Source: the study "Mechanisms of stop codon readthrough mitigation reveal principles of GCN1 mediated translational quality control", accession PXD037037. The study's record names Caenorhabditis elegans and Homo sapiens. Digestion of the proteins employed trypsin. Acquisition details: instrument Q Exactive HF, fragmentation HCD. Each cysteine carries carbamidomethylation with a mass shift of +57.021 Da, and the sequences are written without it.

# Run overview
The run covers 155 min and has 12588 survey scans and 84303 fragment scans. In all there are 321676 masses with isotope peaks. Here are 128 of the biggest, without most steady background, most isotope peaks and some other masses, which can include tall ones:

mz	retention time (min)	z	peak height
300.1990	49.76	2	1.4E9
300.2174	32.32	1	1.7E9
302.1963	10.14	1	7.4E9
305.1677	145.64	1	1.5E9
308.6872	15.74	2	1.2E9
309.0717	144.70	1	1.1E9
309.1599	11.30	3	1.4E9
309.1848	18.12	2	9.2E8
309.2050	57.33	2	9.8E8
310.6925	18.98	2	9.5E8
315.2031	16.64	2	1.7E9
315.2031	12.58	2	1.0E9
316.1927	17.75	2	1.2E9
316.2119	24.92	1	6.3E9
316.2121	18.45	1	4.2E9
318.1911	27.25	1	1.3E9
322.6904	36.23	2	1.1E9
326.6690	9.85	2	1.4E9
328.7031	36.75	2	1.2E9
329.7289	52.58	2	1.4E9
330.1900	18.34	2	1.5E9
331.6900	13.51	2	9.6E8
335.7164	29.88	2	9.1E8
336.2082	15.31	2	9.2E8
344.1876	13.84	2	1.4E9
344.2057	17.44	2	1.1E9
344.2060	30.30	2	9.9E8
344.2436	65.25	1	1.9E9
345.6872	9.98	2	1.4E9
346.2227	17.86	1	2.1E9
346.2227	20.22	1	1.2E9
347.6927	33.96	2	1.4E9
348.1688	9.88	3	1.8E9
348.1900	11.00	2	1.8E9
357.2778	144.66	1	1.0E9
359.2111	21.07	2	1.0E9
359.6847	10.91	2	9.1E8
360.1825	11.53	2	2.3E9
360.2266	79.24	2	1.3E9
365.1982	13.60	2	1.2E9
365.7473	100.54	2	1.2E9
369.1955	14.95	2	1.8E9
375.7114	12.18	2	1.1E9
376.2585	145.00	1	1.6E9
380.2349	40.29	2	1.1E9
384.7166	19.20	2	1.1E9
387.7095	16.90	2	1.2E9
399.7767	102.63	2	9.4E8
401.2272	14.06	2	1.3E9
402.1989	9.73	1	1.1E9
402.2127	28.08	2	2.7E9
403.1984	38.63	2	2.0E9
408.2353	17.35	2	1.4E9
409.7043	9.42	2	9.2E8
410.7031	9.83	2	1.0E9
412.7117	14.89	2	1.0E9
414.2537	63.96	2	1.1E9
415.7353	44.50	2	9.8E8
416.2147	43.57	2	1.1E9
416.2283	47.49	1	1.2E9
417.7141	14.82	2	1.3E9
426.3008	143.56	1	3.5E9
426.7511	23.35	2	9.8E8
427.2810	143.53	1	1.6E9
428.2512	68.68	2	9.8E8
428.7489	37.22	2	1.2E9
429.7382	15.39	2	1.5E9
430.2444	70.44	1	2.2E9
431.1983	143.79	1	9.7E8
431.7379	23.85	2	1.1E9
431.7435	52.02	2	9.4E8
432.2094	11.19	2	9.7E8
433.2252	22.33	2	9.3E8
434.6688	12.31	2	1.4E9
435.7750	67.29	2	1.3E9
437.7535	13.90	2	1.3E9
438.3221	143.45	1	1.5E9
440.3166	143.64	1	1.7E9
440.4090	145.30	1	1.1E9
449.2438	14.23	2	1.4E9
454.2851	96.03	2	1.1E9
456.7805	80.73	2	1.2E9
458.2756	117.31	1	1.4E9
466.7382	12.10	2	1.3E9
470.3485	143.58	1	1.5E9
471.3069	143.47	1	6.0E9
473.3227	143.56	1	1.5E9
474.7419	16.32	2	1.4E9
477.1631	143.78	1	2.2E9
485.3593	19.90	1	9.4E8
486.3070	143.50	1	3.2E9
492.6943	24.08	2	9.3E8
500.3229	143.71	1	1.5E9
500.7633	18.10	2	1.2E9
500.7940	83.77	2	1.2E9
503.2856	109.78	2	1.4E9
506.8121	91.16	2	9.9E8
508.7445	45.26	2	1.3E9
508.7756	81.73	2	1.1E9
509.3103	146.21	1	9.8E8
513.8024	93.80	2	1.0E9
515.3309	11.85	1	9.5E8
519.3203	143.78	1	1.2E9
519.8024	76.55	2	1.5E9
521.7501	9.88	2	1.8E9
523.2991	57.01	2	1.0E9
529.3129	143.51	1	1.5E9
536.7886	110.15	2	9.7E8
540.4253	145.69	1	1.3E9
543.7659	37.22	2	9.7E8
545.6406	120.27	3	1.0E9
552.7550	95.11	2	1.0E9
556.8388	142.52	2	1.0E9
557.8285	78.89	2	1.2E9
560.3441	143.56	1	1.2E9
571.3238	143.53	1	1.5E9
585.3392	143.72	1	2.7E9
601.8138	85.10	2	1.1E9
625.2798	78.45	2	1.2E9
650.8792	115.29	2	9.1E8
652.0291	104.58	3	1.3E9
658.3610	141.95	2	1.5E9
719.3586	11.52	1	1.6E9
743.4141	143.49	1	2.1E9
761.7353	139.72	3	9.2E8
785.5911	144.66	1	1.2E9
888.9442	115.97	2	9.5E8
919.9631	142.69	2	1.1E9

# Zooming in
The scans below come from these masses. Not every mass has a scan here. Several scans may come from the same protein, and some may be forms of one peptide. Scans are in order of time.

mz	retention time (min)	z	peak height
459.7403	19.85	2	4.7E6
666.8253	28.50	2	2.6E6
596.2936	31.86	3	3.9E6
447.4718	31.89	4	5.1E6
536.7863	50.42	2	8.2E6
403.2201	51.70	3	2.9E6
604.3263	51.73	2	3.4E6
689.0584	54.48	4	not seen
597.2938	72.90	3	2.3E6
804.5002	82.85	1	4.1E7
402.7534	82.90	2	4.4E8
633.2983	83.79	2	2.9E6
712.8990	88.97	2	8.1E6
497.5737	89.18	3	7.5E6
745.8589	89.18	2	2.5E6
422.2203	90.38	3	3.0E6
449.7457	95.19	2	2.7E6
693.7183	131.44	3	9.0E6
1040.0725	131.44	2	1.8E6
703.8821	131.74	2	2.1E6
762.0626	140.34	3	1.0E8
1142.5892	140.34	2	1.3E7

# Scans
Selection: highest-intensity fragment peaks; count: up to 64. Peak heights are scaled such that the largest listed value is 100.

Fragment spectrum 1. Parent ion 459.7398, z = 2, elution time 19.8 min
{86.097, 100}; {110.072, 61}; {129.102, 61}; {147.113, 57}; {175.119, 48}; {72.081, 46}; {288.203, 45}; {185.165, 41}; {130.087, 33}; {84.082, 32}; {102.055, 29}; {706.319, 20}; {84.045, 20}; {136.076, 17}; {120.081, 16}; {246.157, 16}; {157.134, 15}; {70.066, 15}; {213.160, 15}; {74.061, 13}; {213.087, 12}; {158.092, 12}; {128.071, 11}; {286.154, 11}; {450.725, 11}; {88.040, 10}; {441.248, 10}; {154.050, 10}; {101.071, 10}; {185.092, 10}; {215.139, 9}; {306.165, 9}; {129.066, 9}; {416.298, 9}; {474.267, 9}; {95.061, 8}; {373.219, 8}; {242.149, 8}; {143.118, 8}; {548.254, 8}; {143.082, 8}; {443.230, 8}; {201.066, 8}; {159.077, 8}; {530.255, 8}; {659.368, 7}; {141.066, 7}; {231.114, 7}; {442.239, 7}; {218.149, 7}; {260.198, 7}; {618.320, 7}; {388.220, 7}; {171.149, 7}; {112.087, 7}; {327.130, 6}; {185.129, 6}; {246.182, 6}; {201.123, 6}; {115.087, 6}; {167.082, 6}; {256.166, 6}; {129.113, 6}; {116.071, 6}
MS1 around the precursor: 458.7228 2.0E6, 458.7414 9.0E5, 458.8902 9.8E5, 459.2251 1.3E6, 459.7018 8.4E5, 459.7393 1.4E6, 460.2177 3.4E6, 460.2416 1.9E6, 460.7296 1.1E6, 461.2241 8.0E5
Peak labels:
70.066: imm P
72.081: imm V
84.082: imm K-17
86.097: imm L/I
129.102: y1-18
130.087: y1-17
147.113: y1
185.165: a2
213.160: b2
388.220: y4
548.254: y5
706.319: y7
Peptide call: LVASCGPSK
Reliability: confident

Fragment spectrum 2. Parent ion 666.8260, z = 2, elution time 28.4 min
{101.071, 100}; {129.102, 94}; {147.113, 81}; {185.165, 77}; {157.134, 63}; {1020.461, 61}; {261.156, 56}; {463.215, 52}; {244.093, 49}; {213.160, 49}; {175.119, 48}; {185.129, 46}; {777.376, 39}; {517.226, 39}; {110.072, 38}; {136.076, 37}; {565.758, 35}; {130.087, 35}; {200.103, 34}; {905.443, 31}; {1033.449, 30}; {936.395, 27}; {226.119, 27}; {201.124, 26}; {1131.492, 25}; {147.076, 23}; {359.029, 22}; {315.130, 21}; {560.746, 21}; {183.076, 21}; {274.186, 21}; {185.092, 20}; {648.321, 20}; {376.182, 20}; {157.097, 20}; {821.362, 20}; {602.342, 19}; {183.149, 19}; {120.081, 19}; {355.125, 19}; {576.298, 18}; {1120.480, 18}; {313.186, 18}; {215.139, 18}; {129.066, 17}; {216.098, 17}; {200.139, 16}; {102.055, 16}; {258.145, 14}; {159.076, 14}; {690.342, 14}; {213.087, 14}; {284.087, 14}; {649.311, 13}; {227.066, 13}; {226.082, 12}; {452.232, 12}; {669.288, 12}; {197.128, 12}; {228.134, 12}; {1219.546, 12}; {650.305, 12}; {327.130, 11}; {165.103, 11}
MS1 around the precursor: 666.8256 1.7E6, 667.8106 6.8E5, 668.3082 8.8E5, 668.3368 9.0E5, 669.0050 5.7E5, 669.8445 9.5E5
Peak labels:
101.071: imm Q
129.102: y1-18
130.087: y1-17
147.113: y1
157.134: a2
185.129: b2
216.098: internal GAS
244.093: internal DGA
261.156: y2
313.186: b3
315.130: internal AQD
376.182: y3
463.215: y4
565.758: y11-18^2+
576.298: y5
690.342: y6
777.376: y7
1020.461: y10
1131.492: y11-17
1219.546: y12
Peptide call: IAQDGASNLSDNK
Reliability: confident

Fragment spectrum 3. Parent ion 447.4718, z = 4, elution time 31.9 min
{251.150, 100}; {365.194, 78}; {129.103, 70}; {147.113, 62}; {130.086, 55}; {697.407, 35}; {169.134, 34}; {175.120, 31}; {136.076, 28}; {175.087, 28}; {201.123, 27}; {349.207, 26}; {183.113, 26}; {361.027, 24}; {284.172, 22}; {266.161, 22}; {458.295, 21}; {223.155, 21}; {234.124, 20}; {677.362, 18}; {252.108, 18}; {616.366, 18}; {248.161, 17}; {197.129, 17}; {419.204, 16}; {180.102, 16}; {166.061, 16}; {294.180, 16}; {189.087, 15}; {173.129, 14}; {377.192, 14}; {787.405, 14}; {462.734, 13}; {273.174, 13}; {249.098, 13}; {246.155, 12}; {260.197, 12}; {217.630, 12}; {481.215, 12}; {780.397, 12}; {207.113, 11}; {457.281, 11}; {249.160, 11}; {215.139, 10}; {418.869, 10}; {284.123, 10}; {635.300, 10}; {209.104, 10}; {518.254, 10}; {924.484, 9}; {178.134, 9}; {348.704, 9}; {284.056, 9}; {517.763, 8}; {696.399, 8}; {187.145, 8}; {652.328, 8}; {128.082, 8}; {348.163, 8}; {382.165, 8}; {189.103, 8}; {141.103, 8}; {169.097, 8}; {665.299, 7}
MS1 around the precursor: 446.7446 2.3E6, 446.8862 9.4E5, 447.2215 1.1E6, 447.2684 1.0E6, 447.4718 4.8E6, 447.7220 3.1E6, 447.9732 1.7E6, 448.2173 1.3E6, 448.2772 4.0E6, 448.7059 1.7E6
Peak labels:
129.103: y1-18
130.086: y1-17
147.113: y1
223.155: a2
251.150: b2
266.161: y2-18
284.172: y2
348.163: b3-17
365.194: b3
462.734: y7^2+
517.763: y8-18^2+
518.254: y8-17^2+
787.405: y6
Peptide call: LHNPGSEQHFENIHK
Reliability: fairly confident

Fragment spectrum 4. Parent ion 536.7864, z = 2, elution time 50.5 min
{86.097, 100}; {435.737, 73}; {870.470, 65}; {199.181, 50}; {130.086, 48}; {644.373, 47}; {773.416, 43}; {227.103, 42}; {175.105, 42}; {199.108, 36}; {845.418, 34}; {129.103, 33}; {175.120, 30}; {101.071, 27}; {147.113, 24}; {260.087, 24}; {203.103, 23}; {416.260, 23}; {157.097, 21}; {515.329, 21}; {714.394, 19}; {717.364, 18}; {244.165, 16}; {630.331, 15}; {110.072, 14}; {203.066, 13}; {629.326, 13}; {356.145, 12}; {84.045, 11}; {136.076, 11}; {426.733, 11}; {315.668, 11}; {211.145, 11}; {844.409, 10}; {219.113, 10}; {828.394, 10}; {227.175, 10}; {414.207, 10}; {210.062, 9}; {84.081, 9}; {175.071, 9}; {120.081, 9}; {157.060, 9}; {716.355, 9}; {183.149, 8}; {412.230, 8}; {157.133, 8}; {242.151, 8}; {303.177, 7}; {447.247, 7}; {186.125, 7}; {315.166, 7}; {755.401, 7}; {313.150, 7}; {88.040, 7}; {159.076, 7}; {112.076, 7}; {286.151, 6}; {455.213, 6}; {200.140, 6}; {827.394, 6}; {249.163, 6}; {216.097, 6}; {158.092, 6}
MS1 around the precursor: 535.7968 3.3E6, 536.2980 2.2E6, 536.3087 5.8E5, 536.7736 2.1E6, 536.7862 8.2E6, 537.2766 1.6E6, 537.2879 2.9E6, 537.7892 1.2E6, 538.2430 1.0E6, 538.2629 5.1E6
Peak labels:
84.045: imm E-18
86.097: imm L/I
101.071: imm Q
158.092: y1-17
175.120: y1
199.108: internal TP
203.103: b2
227.103: internal PE
242.151: internal IQ
286.151: y2-17
303.177: y2
356.145: internal PEE
416.260: y3
426.733: y7-18^2+
435.737: y7^2+
455.213: internal PEEV
515.329: y4
644.373: y5
755.401: y6-18
773.416: y6
870.470: y7
Peptide call: TTPEEVIQR
Reliability: confident

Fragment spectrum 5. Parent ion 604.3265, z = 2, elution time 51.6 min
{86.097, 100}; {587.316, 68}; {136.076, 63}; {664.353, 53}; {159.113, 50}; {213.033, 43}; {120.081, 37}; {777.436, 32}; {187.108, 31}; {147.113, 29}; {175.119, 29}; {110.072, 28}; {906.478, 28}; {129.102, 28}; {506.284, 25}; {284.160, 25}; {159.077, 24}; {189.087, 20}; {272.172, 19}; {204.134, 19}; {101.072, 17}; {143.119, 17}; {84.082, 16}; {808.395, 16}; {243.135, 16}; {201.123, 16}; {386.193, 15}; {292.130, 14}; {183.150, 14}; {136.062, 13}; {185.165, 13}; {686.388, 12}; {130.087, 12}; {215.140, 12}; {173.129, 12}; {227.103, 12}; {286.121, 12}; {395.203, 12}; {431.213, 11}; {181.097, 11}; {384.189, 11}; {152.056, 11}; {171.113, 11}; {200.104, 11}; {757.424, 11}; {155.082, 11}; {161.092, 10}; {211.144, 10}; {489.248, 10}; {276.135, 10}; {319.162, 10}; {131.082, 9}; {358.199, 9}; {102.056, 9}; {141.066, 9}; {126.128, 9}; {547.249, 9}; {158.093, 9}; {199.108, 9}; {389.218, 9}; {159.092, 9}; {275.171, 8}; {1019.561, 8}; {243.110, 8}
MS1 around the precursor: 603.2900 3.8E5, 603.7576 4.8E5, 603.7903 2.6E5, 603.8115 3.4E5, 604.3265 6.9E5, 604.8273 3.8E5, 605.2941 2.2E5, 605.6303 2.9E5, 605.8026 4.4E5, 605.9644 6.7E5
Peak labels:
86.097: imm L/I
102.056: imm E
110.072: imm H
158.093: y1-17
161.092: a2
175.119: y1
189.087: b2
272.172: y2
284.160: b3-18
389.218: y7^2+
431.213: b4
506.284: y4
664.353: y6
777.436: y7
906.478: y8
1019.561: y9
Peptide call: TSIELGTPHPR
Reliability: confident

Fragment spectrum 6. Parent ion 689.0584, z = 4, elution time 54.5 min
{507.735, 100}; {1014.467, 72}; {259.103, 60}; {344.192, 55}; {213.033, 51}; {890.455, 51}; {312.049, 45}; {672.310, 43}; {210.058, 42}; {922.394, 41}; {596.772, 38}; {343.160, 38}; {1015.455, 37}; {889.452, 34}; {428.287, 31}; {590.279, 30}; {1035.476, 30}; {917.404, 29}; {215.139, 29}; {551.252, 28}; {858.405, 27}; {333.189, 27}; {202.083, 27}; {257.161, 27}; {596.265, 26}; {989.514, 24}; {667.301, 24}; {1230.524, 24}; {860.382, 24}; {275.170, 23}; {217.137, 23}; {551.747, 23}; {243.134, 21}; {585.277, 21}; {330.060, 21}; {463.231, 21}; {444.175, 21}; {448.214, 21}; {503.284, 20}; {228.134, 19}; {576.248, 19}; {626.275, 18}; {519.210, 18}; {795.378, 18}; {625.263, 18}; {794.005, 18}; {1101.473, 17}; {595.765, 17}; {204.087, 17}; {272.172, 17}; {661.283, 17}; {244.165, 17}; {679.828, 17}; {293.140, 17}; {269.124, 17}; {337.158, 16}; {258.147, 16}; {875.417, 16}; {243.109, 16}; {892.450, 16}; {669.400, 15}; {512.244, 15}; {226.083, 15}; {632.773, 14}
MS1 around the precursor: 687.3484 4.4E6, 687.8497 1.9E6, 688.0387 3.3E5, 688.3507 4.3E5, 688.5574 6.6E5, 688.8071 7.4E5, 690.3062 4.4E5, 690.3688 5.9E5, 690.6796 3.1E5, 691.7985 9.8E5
Peak labels:
202.083: b3
228.134: internal GGI
243.109: internal NGA
259.103: b4
293.140: y5^2+
333.189: y3
343.160: internal IDN
448.214: y4
507.735: y10^2+
551.252: y11^2+
585.277: y5
672.310: y6
794.005: y22^3+
860.382: y8
917.404: y9
1014.467: y10
1101.473: y11
1230.524: y12
Peptide call: SGGGIDNGAFHEHEIESPGSTSHDASR via the M+2 peak
Reliability: fairly confident

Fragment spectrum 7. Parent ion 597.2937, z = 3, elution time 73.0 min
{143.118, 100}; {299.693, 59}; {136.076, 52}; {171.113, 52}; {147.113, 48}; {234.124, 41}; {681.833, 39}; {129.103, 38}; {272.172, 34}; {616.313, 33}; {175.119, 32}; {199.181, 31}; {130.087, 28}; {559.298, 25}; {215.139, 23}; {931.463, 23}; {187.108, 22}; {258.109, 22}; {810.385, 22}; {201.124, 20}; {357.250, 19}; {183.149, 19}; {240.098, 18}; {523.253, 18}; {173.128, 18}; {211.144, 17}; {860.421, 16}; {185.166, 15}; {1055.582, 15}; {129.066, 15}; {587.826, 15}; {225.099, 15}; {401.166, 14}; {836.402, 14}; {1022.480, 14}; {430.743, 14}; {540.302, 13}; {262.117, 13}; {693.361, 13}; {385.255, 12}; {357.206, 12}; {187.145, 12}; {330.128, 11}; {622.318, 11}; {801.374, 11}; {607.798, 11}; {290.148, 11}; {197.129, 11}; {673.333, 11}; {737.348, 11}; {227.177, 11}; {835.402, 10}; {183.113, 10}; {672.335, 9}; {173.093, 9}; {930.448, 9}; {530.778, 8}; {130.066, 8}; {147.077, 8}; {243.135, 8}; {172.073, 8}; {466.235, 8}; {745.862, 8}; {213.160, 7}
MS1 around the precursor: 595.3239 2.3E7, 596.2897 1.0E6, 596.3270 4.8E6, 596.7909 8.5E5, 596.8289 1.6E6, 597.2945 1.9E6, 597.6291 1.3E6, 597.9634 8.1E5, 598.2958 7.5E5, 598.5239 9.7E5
Peak labels:
143.118: a2
171.113: b2
175.119: y1
240.098: internal GAE-18
258.109: internal GAE
299.693: y5^2+
357.206: y6^2+
385.255: y3
430.743: y7^2+
530.778: y9^2+
559.298: y10^2+
607.798: y11-17^2+
616.313: y11^2+
681.833: y12^2+
737.348: y13-17^2+
745.862: y13^2+
801.374: y14-18^2+
810.385: y14^2+
Peptide call: AVEQMNGAEFN(deam)GRPLR
Reliability: confident

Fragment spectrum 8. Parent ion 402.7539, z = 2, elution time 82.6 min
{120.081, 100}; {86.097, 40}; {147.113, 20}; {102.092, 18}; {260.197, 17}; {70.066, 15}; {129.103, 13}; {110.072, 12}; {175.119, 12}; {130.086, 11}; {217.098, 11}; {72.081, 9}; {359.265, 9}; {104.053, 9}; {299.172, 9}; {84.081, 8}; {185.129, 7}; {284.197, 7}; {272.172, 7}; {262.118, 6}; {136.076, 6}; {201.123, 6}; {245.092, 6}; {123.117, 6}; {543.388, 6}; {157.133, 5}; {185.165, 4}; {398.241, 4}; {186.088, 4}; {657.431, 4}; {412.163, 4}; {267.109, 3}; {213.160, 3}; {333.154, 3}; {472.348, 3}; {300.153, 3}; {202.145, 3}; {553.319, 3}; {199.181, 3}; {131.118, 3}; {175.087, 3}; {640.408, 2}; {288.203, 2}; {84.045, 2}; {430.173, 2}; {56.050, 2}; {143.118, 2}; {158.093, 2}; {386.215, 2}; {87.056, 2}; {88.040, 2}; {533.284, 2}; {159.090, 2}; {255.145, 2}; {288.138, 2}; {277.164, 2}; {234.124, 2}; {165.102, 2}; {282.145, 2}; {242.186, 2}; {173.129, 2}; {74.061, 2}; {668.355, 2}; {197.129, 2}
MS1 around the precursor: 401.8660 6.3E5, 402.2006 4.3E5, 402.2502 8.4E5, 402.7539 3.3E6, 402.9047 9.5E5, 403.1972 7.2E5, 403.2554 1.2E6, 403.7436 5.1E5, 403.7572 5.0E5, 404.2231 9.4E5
Peak labels:
72.081: imm V
84.081: imm K-17
86.097: imm L/I
87.056: imm N
120.081: imm F
129.103: y1-18
130.086: y1-17
147.113: y1
157.133: internal AI-28
158.093: internal NA-28
185.129: internal AI
185.165: internal IV-28
186.088: internal NA
213.160: internal IV
234.124: a2
242.186: y2-18
245.092: b2-17
260.197: y2
262.118: b2
284.197: internal AIV
299.172: internal NAI
333.154: b3
359.265: y3
398.241: internal NAIV
472.348: y4
543.388: y5
640.408: y6-17
657.431: y6
Peptide call: FNAIVLK
Reliability: confident

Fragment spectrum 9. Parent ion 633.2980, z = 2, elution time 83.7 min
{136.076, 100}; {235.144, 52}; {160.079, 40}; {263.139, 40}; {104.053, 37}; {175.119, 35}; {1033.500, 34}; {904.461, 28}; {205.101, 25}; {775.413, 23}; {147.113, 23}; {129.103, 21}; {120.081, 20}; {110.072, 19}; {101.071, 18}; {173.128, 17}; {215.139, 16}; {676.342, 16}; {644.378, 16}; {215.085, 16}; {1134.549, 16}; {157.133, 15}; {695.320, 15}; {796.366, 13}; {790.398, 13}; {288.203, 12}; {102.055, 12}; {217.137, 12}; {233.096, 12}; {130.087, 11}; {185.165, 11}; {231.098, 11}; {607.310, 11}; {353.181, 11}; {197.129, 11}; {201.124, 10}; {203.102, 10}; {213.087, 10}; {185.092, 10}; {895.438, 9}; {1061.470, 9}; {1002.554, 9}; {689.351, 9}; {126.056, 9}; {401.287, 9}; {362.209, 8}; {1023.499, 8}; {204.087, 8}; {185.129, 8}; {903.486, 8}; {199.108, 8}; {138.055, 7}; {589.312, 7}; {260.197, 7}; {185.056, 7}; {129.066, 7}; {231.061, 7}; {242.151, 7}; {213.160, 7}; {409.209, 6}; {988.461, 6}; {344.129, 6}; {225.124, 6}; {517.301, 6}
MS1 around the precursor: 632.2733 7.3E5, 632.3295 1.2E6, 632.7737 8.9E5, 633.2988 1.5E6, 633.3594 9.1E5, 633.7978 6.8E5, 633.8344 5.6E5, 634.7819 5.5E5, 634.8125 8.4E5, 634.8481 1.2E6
Peak labels:
102.055: imm E
104.053: imm M
175.119: y1
205.101: a2
215.085: b2-18
233.096: b2
288.203: y2
344.129: b3-18
401.287: y3
644.378: y5
775.413: y6
904.461: y7
1033.500: y8
1134.549: y9
Peptide call: MTEEMNEIIR
Reliability: confident

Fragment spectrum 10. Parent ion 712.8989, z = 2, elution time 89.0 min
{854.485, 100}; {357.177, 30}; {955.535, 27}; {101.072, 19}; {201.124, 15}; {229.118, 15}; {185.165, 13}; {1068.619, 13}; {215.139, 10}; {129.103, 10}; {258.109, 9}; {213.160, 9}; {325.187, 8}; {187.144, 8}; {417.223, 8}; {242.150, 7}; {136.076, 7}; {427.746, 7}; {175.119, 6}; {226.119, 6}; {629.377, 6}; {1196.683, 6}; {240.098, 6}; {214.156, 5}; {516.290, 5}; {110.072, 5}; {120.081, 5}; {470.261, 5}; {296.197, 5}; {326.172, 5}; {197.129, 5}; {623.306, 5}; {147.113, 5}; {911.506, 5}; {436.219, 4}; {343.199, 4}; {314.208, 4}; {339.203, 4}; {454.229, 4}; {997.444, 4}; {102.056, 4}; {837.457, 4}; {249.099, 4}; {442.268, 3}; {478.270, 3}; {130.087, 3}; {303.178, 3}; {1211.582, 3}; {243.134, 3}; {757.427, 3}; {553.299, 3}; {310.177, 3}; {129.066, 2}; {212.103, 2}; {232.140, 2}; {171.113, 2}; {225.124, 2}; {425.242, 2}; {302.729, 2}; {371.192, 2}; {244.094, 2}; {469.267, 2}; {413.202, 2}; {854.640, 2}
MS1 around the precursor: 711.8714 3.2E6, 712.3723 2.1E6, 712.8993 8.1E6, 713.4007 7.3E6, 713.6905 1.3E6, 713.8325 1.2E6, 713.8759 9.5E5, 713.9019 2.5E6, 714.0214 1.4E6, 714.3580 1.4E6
Peak labels:
101.072: imm Q
102.056: imm E
129.066: internal AG
175.119: y1
185.165: internal LV-28
187.144: internal LT-28
197.129: internal LT-18
201.124: a2
213.160: internal LV
214.156: internal QL-28
215.139: internal LT
226.119: internal PQ
229.118: b2
232.140: y2
240.098: internal EQ-18
242.150: internal QL
258.109: internal EQ
303.178: y3
325.187: internal QLT-18
339.203: internal PQL
343.199: internal QLT
357.177: b3
371.192: internal EQL
417.223: y4
427.746: y8^2+
442.268: a4
469.267: y9-18^2+
470.261: b4
478.270: y9^2+
516.290: y5
553.299: b5-18
629.377: y6
757.427: y7
837.457: y8-17
854.485: y8
955.535: y9
1068.619: y10
1196.683: y11
Peptide call: VEQLTPQLVNAGR
Reliability: confident

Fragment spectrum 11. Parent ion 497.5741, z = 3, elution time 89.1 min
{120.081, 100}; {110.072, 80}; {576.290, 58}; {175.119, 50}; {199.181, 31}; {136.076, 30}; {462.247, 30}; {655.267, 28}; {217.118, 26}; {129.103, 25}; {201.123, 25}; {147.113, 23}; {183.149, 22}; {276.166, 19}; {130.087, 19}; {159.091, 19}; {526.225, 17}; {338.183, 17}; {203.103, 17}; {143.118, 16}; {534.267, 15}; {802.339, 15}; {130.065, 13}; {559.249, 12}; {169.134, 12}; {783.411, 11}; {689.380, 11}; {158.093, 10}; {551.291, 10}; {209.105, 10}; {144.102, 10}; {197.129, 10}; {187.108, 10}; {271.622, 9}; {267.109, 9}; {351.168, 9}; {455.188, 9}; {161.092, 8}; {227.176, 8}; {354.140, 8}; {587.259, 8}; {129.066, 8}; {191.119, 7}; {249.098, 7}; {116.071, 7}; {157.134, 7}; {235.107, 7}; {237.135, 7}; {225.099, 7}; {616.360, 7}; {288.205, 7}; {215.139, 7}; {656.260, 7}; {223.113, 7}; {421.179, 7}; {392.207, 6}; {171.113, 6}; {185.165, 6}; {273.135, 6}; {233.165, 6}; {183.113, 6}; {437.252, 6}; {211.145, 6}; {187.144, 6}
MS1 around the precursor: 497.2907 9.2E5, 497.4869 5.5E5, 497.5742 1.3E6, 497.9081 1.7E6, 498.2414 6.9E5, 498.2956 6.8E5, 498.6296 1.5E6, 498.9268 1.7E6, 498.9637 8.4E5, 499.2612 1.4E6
Peak labels:
110.072: imm H
120.081: imm F
158.093: y1-17
159.091: imm W
161.092: a2
175.119: y1
209.105: internal HA
223.113: y3-17^2+
249.098: internal EH-18
267.109: internal EH
276.166: y2
354.140: internal SEH
455.188: b4
462.247: y3
526.225: b5
576.290: y4
655.267: b6
689.380: y5
802.339: b7
Peptide call: TSEHAEFLNWTR
Reliability: confident

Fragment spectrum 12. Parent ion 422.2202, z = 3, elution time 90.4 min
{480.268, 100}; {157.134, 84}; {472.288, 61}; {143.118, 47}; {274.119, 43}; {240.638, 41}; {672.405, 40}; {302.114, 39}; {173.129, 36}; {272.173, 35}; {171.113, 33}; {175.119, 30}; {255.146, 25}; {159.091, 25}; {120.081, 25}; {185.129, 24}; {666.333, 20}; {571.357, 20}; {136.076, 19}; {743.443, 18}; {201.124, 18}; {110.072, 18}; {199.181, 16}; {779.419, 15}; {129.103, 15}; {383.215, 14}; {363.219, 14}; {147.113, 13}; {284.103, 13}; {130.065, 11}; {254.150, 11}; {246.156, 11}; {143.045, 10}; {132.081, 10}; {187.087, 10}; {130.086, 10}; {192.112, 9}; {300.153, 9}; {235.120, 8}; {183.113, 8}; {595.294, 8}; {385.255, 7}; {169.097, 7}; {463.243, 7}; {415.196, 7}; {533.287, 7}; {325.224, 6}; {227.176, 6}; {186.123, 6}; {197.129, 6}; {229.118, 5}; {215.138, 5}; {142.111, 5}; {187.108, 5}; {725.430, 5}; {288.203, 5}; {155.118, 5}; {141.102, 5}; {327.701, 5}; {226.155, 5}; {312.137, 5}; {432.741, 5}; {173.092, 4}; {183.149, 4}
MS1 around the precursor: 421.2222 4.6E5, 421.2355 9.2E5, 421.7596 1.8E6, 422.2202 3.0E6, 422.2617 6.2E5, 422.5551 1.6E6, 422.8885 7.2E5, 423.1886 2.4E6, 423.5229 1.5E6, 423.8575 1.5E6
Peak labels:
110.072: imm H
157.134: a2
159.091: imm W
175.119: y1
185.129: b2
192.112: y3^2+
240.638: y4^2+
246.156: y2
300.153: b3
383.215: y3
415.196: internal LDW
463.243: y4-17
480.268: y4
595.294: y5
666.333: y6
779.419: y7
Peptide call: ALDWLADPHAR
Reliability: confident

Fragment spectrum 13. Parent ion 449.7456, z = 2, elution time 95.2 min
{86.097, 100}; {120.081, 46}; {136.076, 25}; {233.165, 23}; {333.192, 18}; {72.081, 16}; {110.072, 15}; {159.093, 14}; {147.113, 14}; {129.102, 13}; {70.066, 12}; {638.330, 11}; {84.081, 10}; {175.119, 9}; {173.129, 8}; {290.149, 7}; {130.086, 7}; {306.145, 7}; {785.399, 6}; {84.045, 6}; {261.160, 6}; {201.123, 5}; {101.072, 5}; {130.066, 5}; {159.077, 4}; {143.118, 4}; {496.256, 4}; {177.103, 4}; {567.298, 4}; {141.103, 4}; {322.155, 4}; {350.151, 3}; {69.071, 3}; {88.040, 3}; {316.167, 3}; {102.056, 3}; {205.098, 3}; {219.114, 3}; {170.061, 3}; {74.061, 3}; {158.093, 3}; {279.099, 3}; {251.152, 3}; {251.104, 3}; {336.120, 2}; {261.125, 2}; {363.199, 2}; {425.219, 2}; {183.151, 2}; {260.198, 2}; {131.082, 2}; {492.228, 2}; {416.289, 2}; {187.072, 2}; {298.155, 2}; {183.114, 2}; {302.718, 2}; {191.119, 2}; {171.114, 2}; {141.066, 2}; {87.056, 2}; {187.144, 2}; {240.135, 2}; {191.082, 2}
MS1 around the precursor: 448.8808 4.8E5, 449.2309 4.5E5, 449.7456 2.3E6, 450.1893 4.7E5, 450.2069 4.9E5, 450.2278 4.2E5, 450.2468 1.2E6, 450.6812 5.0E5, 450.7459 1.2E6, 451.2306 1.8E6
Peak labels:
84.081: imm K-17
86.097: imm L/I
120.081: imm F
129.102: y1-18
130.086: y1-17
136.076: imm Y
147.113: y1
159.093: imm W
191.119: internal FA-28
219.114: internal FA
233.165: a2
261.160: b2
290.149: internal FAA
306.145: internal AAY
316.167: y2-17
322.155: internal YW-28
333.192: y2
350.151: internal YW
496.256: y3
567.298: y4
638.330: y5
785.399: y6
Peptide call: IFAAYWK
Reliability: confident

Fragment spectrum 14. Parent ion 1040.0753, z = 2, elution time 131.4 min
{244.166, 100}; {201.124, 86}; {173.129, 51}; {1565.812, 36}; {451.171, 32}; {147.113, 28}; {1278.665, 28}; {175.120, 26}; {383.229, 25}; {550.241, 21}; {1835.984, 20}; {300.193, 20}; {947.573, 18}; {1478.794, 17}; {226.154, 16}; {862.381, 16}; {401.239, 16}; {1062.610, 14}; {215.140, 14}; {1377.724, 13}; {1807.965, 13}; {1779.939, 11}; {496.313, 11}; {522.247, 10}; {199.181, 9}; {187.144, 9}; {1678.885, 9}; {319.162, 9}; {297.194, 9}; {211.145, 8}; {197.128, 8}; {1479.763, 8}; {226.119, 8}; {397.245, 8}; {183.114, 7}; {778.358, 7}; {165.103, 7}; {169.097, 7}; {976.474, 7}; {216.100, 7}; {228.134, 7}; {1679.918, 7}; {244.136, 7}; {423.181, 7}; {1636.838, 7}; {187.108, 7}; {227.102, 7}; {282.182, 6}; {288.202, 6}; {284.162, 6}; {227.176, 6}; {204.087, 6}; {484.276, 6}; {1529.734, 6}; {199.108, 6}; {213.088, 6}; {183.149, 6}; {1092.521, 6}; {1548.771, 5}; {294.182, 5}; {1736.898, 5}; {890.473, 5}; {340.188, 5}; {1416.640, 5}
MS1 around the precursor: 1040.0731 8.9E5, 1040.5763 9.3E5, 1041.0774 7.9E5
Peak labels:
147.113: y1
173.129: a2
183.114: b2-18
187.144: internal TL-28
197.128: internal VP
201.124: b2
215.140: internal TL
226.154: y2-18
244.166: y2
282.182: b3-18
300.193: b3
383.229: b4-18
401.239: b4
496.313: b5-18
890.473: y16^2+
947.573: y8
1062.610: y9
1278.665: y11
1377.724: y12
1478.794: y13
1548.771: y14-17
1565.812: y14
1678.885: y15
1736.898: b16
1779.939: y16
1835.984: b17
Peptide call: TVVTLSTVTDDARLYTVPK
Reliability: confident

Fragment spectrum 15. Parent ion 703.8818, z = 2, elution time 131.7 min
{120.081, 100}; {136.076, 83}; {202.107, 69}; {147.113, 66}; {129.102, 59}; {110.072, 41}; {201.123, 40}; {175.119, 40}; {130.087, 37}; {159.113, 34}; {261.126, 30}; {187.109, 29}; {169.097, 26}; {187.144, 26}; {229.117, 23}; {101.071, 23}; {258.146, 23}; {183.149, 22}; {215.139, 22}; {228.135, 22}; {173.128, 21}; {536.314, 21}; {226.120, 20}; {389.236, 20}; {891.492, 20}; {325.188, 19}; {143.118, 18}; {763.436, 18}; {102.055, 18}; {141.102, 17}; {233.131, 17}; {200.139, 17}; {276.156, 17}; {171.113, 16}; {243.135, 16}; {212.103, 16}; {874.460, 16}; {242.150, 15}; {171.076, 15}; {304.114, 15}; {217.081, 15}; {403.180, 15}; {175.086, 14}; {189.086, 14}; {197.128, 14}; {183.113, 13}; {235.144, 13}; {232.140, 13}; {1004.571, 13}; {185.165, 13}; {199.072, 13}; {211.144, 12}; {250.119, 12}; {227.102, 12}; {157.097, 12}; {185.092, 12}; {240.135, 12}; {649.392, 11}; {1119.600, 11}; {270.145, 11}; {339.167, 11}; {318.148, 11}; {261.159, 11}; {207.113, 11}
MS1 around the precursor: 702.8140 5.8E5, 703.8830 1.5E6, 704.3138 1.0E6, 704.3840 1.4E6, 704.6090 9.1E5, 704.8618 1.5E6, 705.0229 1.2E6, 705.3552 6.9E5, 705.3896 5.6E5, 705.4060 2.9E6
Peak labels:
101.071: imm Q
102.055: imm E
120.081: imm F
129.102: y1-18
130.087: y1-17
147.113: y1
159.113: a2
169.097: b2-18
187.109: b2
258.146: y2-18
270.145: b3-18
276.156: y2
304.114: internal STD
389.236: y3
403.180: b4
536.314: y4
649.392: y5
763.436: y6
874.460: y7-17
891.492: y7
1004.571: y8
1119.600: y9
Peptide call: VSTDIQNLFLEK
Reliability: confident

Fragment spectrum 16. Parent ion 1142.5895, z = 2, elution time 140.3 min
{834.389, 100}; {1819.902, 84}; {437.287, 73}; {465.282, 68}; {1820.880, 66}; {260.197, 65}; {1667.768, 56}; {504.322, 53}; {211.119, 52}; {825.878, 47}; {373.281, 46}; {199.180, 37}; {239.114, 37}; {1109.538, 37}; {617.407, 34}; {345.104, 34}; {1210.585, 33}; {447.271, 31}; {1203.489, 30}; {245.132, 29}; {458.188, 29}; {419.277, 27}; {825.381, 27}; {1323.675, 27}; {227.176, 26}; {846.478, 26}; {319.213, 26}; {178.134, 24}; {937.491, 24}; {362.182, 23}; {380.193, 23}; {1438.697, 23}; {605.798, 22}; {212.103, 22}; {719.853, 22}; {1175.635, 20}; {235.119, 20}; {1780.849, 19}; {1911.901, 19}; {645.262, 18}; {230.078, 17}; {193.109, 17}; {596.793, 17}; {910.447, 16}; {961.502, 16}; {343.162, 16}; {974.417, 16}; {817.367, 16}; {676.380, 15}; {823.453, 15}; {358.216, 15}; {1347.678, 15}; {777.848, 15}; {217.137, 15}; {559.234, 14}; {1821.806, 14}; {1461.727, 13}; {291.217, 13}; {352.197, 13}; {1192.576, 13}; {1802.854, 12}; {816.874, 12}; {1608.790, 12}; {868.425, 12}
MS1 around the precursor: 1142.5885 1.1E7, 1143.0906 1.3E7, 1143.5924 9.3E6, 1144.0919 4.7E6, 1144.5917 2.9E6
Peak labels:
199.180: a2
227.176: b2
260.197: y2
343.162: internal LDN
345.104: internal DND
352.197: internal ITH
358.216: internal IML
373.281: y3
437.287: a4
447.271: b4-18
458.188: internal LDND
465.282: b4
504.322: y4
596.793: b11-17^2+
617.407: y5
676.380: b6
823.453: b7
825.381: b15-17^2+
825.878: b15-17^2+ isotope
846.478: y7
937.491: b8
961.502: y8
1175.635: y10
1192.576: b11-17
Peptide call: IITHPNFNGNTLDNDIMLIK via the M+1 peak
Reliability: fairly confident

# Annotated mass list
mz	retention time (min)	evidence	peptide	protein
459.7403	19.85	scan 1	LVASCGPSK	deb-1
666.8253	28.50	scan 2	IAQDGASNLSDNK	F09G2.8
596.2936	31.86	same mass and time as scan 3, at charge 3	LHNPGSEQHFENIHK	deb-1
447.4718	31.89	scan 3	LHNPGSEQHFENIHK	deb-1
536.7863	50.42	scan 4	TTPEEVIQR	fat-5
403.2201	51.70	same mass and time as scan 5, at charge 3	TSIELGTPHPR	deb-1
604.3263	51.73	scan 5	TSIELGTPHPR	deb-1
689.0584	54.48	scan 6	SGGGIDNGAFHEHEIESPGSTSHDASR via the M+2 peak	pkc-3
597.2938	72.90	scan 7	AVEQMNGAEFN(deam)GRPLR	rbm-3.1
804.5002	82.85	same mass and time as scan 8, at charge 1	FNAIVLK	rpl-18
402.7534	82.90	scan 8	FNAIVLK	rpl-18
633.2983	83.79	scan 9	MTEEMNEIIR	deb-1
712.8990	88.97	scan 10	VEQLTPQLVNAGR	deb-1
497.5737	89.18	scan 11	TSEHAEFLNWTR	fat-5
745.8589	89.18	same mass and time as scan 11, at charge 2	TSEHAEFLNWTR	fat-5
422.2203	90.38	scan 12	ALDWLADPHAR	deb-1
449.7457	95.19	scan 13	IFAAYWK	F09G2.8
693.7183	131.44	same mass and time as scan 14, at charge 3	TVVTLSTVTDDARLYTVPK	rpl-18
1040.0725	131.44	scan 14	TVVTLSTVTDDARLYTVPK	rpl-18
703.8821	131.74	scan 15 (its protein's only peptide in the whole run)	VSTDIQNLFLEK	fask-1 (rests on one peptide)
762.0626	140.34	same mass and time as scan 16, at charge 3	IITHPNFNGNTLDNDIMLIK via the M+1 peak	Trypsin (P00761) of Sus scrofa, a contaminant
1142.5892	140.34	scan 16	IITHPNFNGNTLDNDIMLIK via the M+1 peak	Trypsin (P00761) of Sus scrofa, a contaminant

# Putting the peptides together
- Scans 1, 3, 5, 9, 10 and 12: 6 peptides of Vinculin (deb-1, P19826). These scans cover residues 290-300, 317-326, 360-370, 622-630, 645-657 and 660-674 of its 1090 residues.
- Scans 2 and 13: 2 peptides of Probable phospholipase D F09G2.8 (F09G2.8, O17405). These scans cover residues 237-249 and 323-329 of its 554 residues.
- Scans 4 and 11: 2 peptides of Delta(9)-fatty-acid desaturase fat-5 (fat-5, G5ED44). These scans cover residues 278-289 and 306-314 of its 333 residues.
- Scans 8 and 14: 2 peptides of Large ribosomal subunit protein eL18 (rpl-18, O45946). These scans cover residues 43-49 and 79-97 of its 188 residues.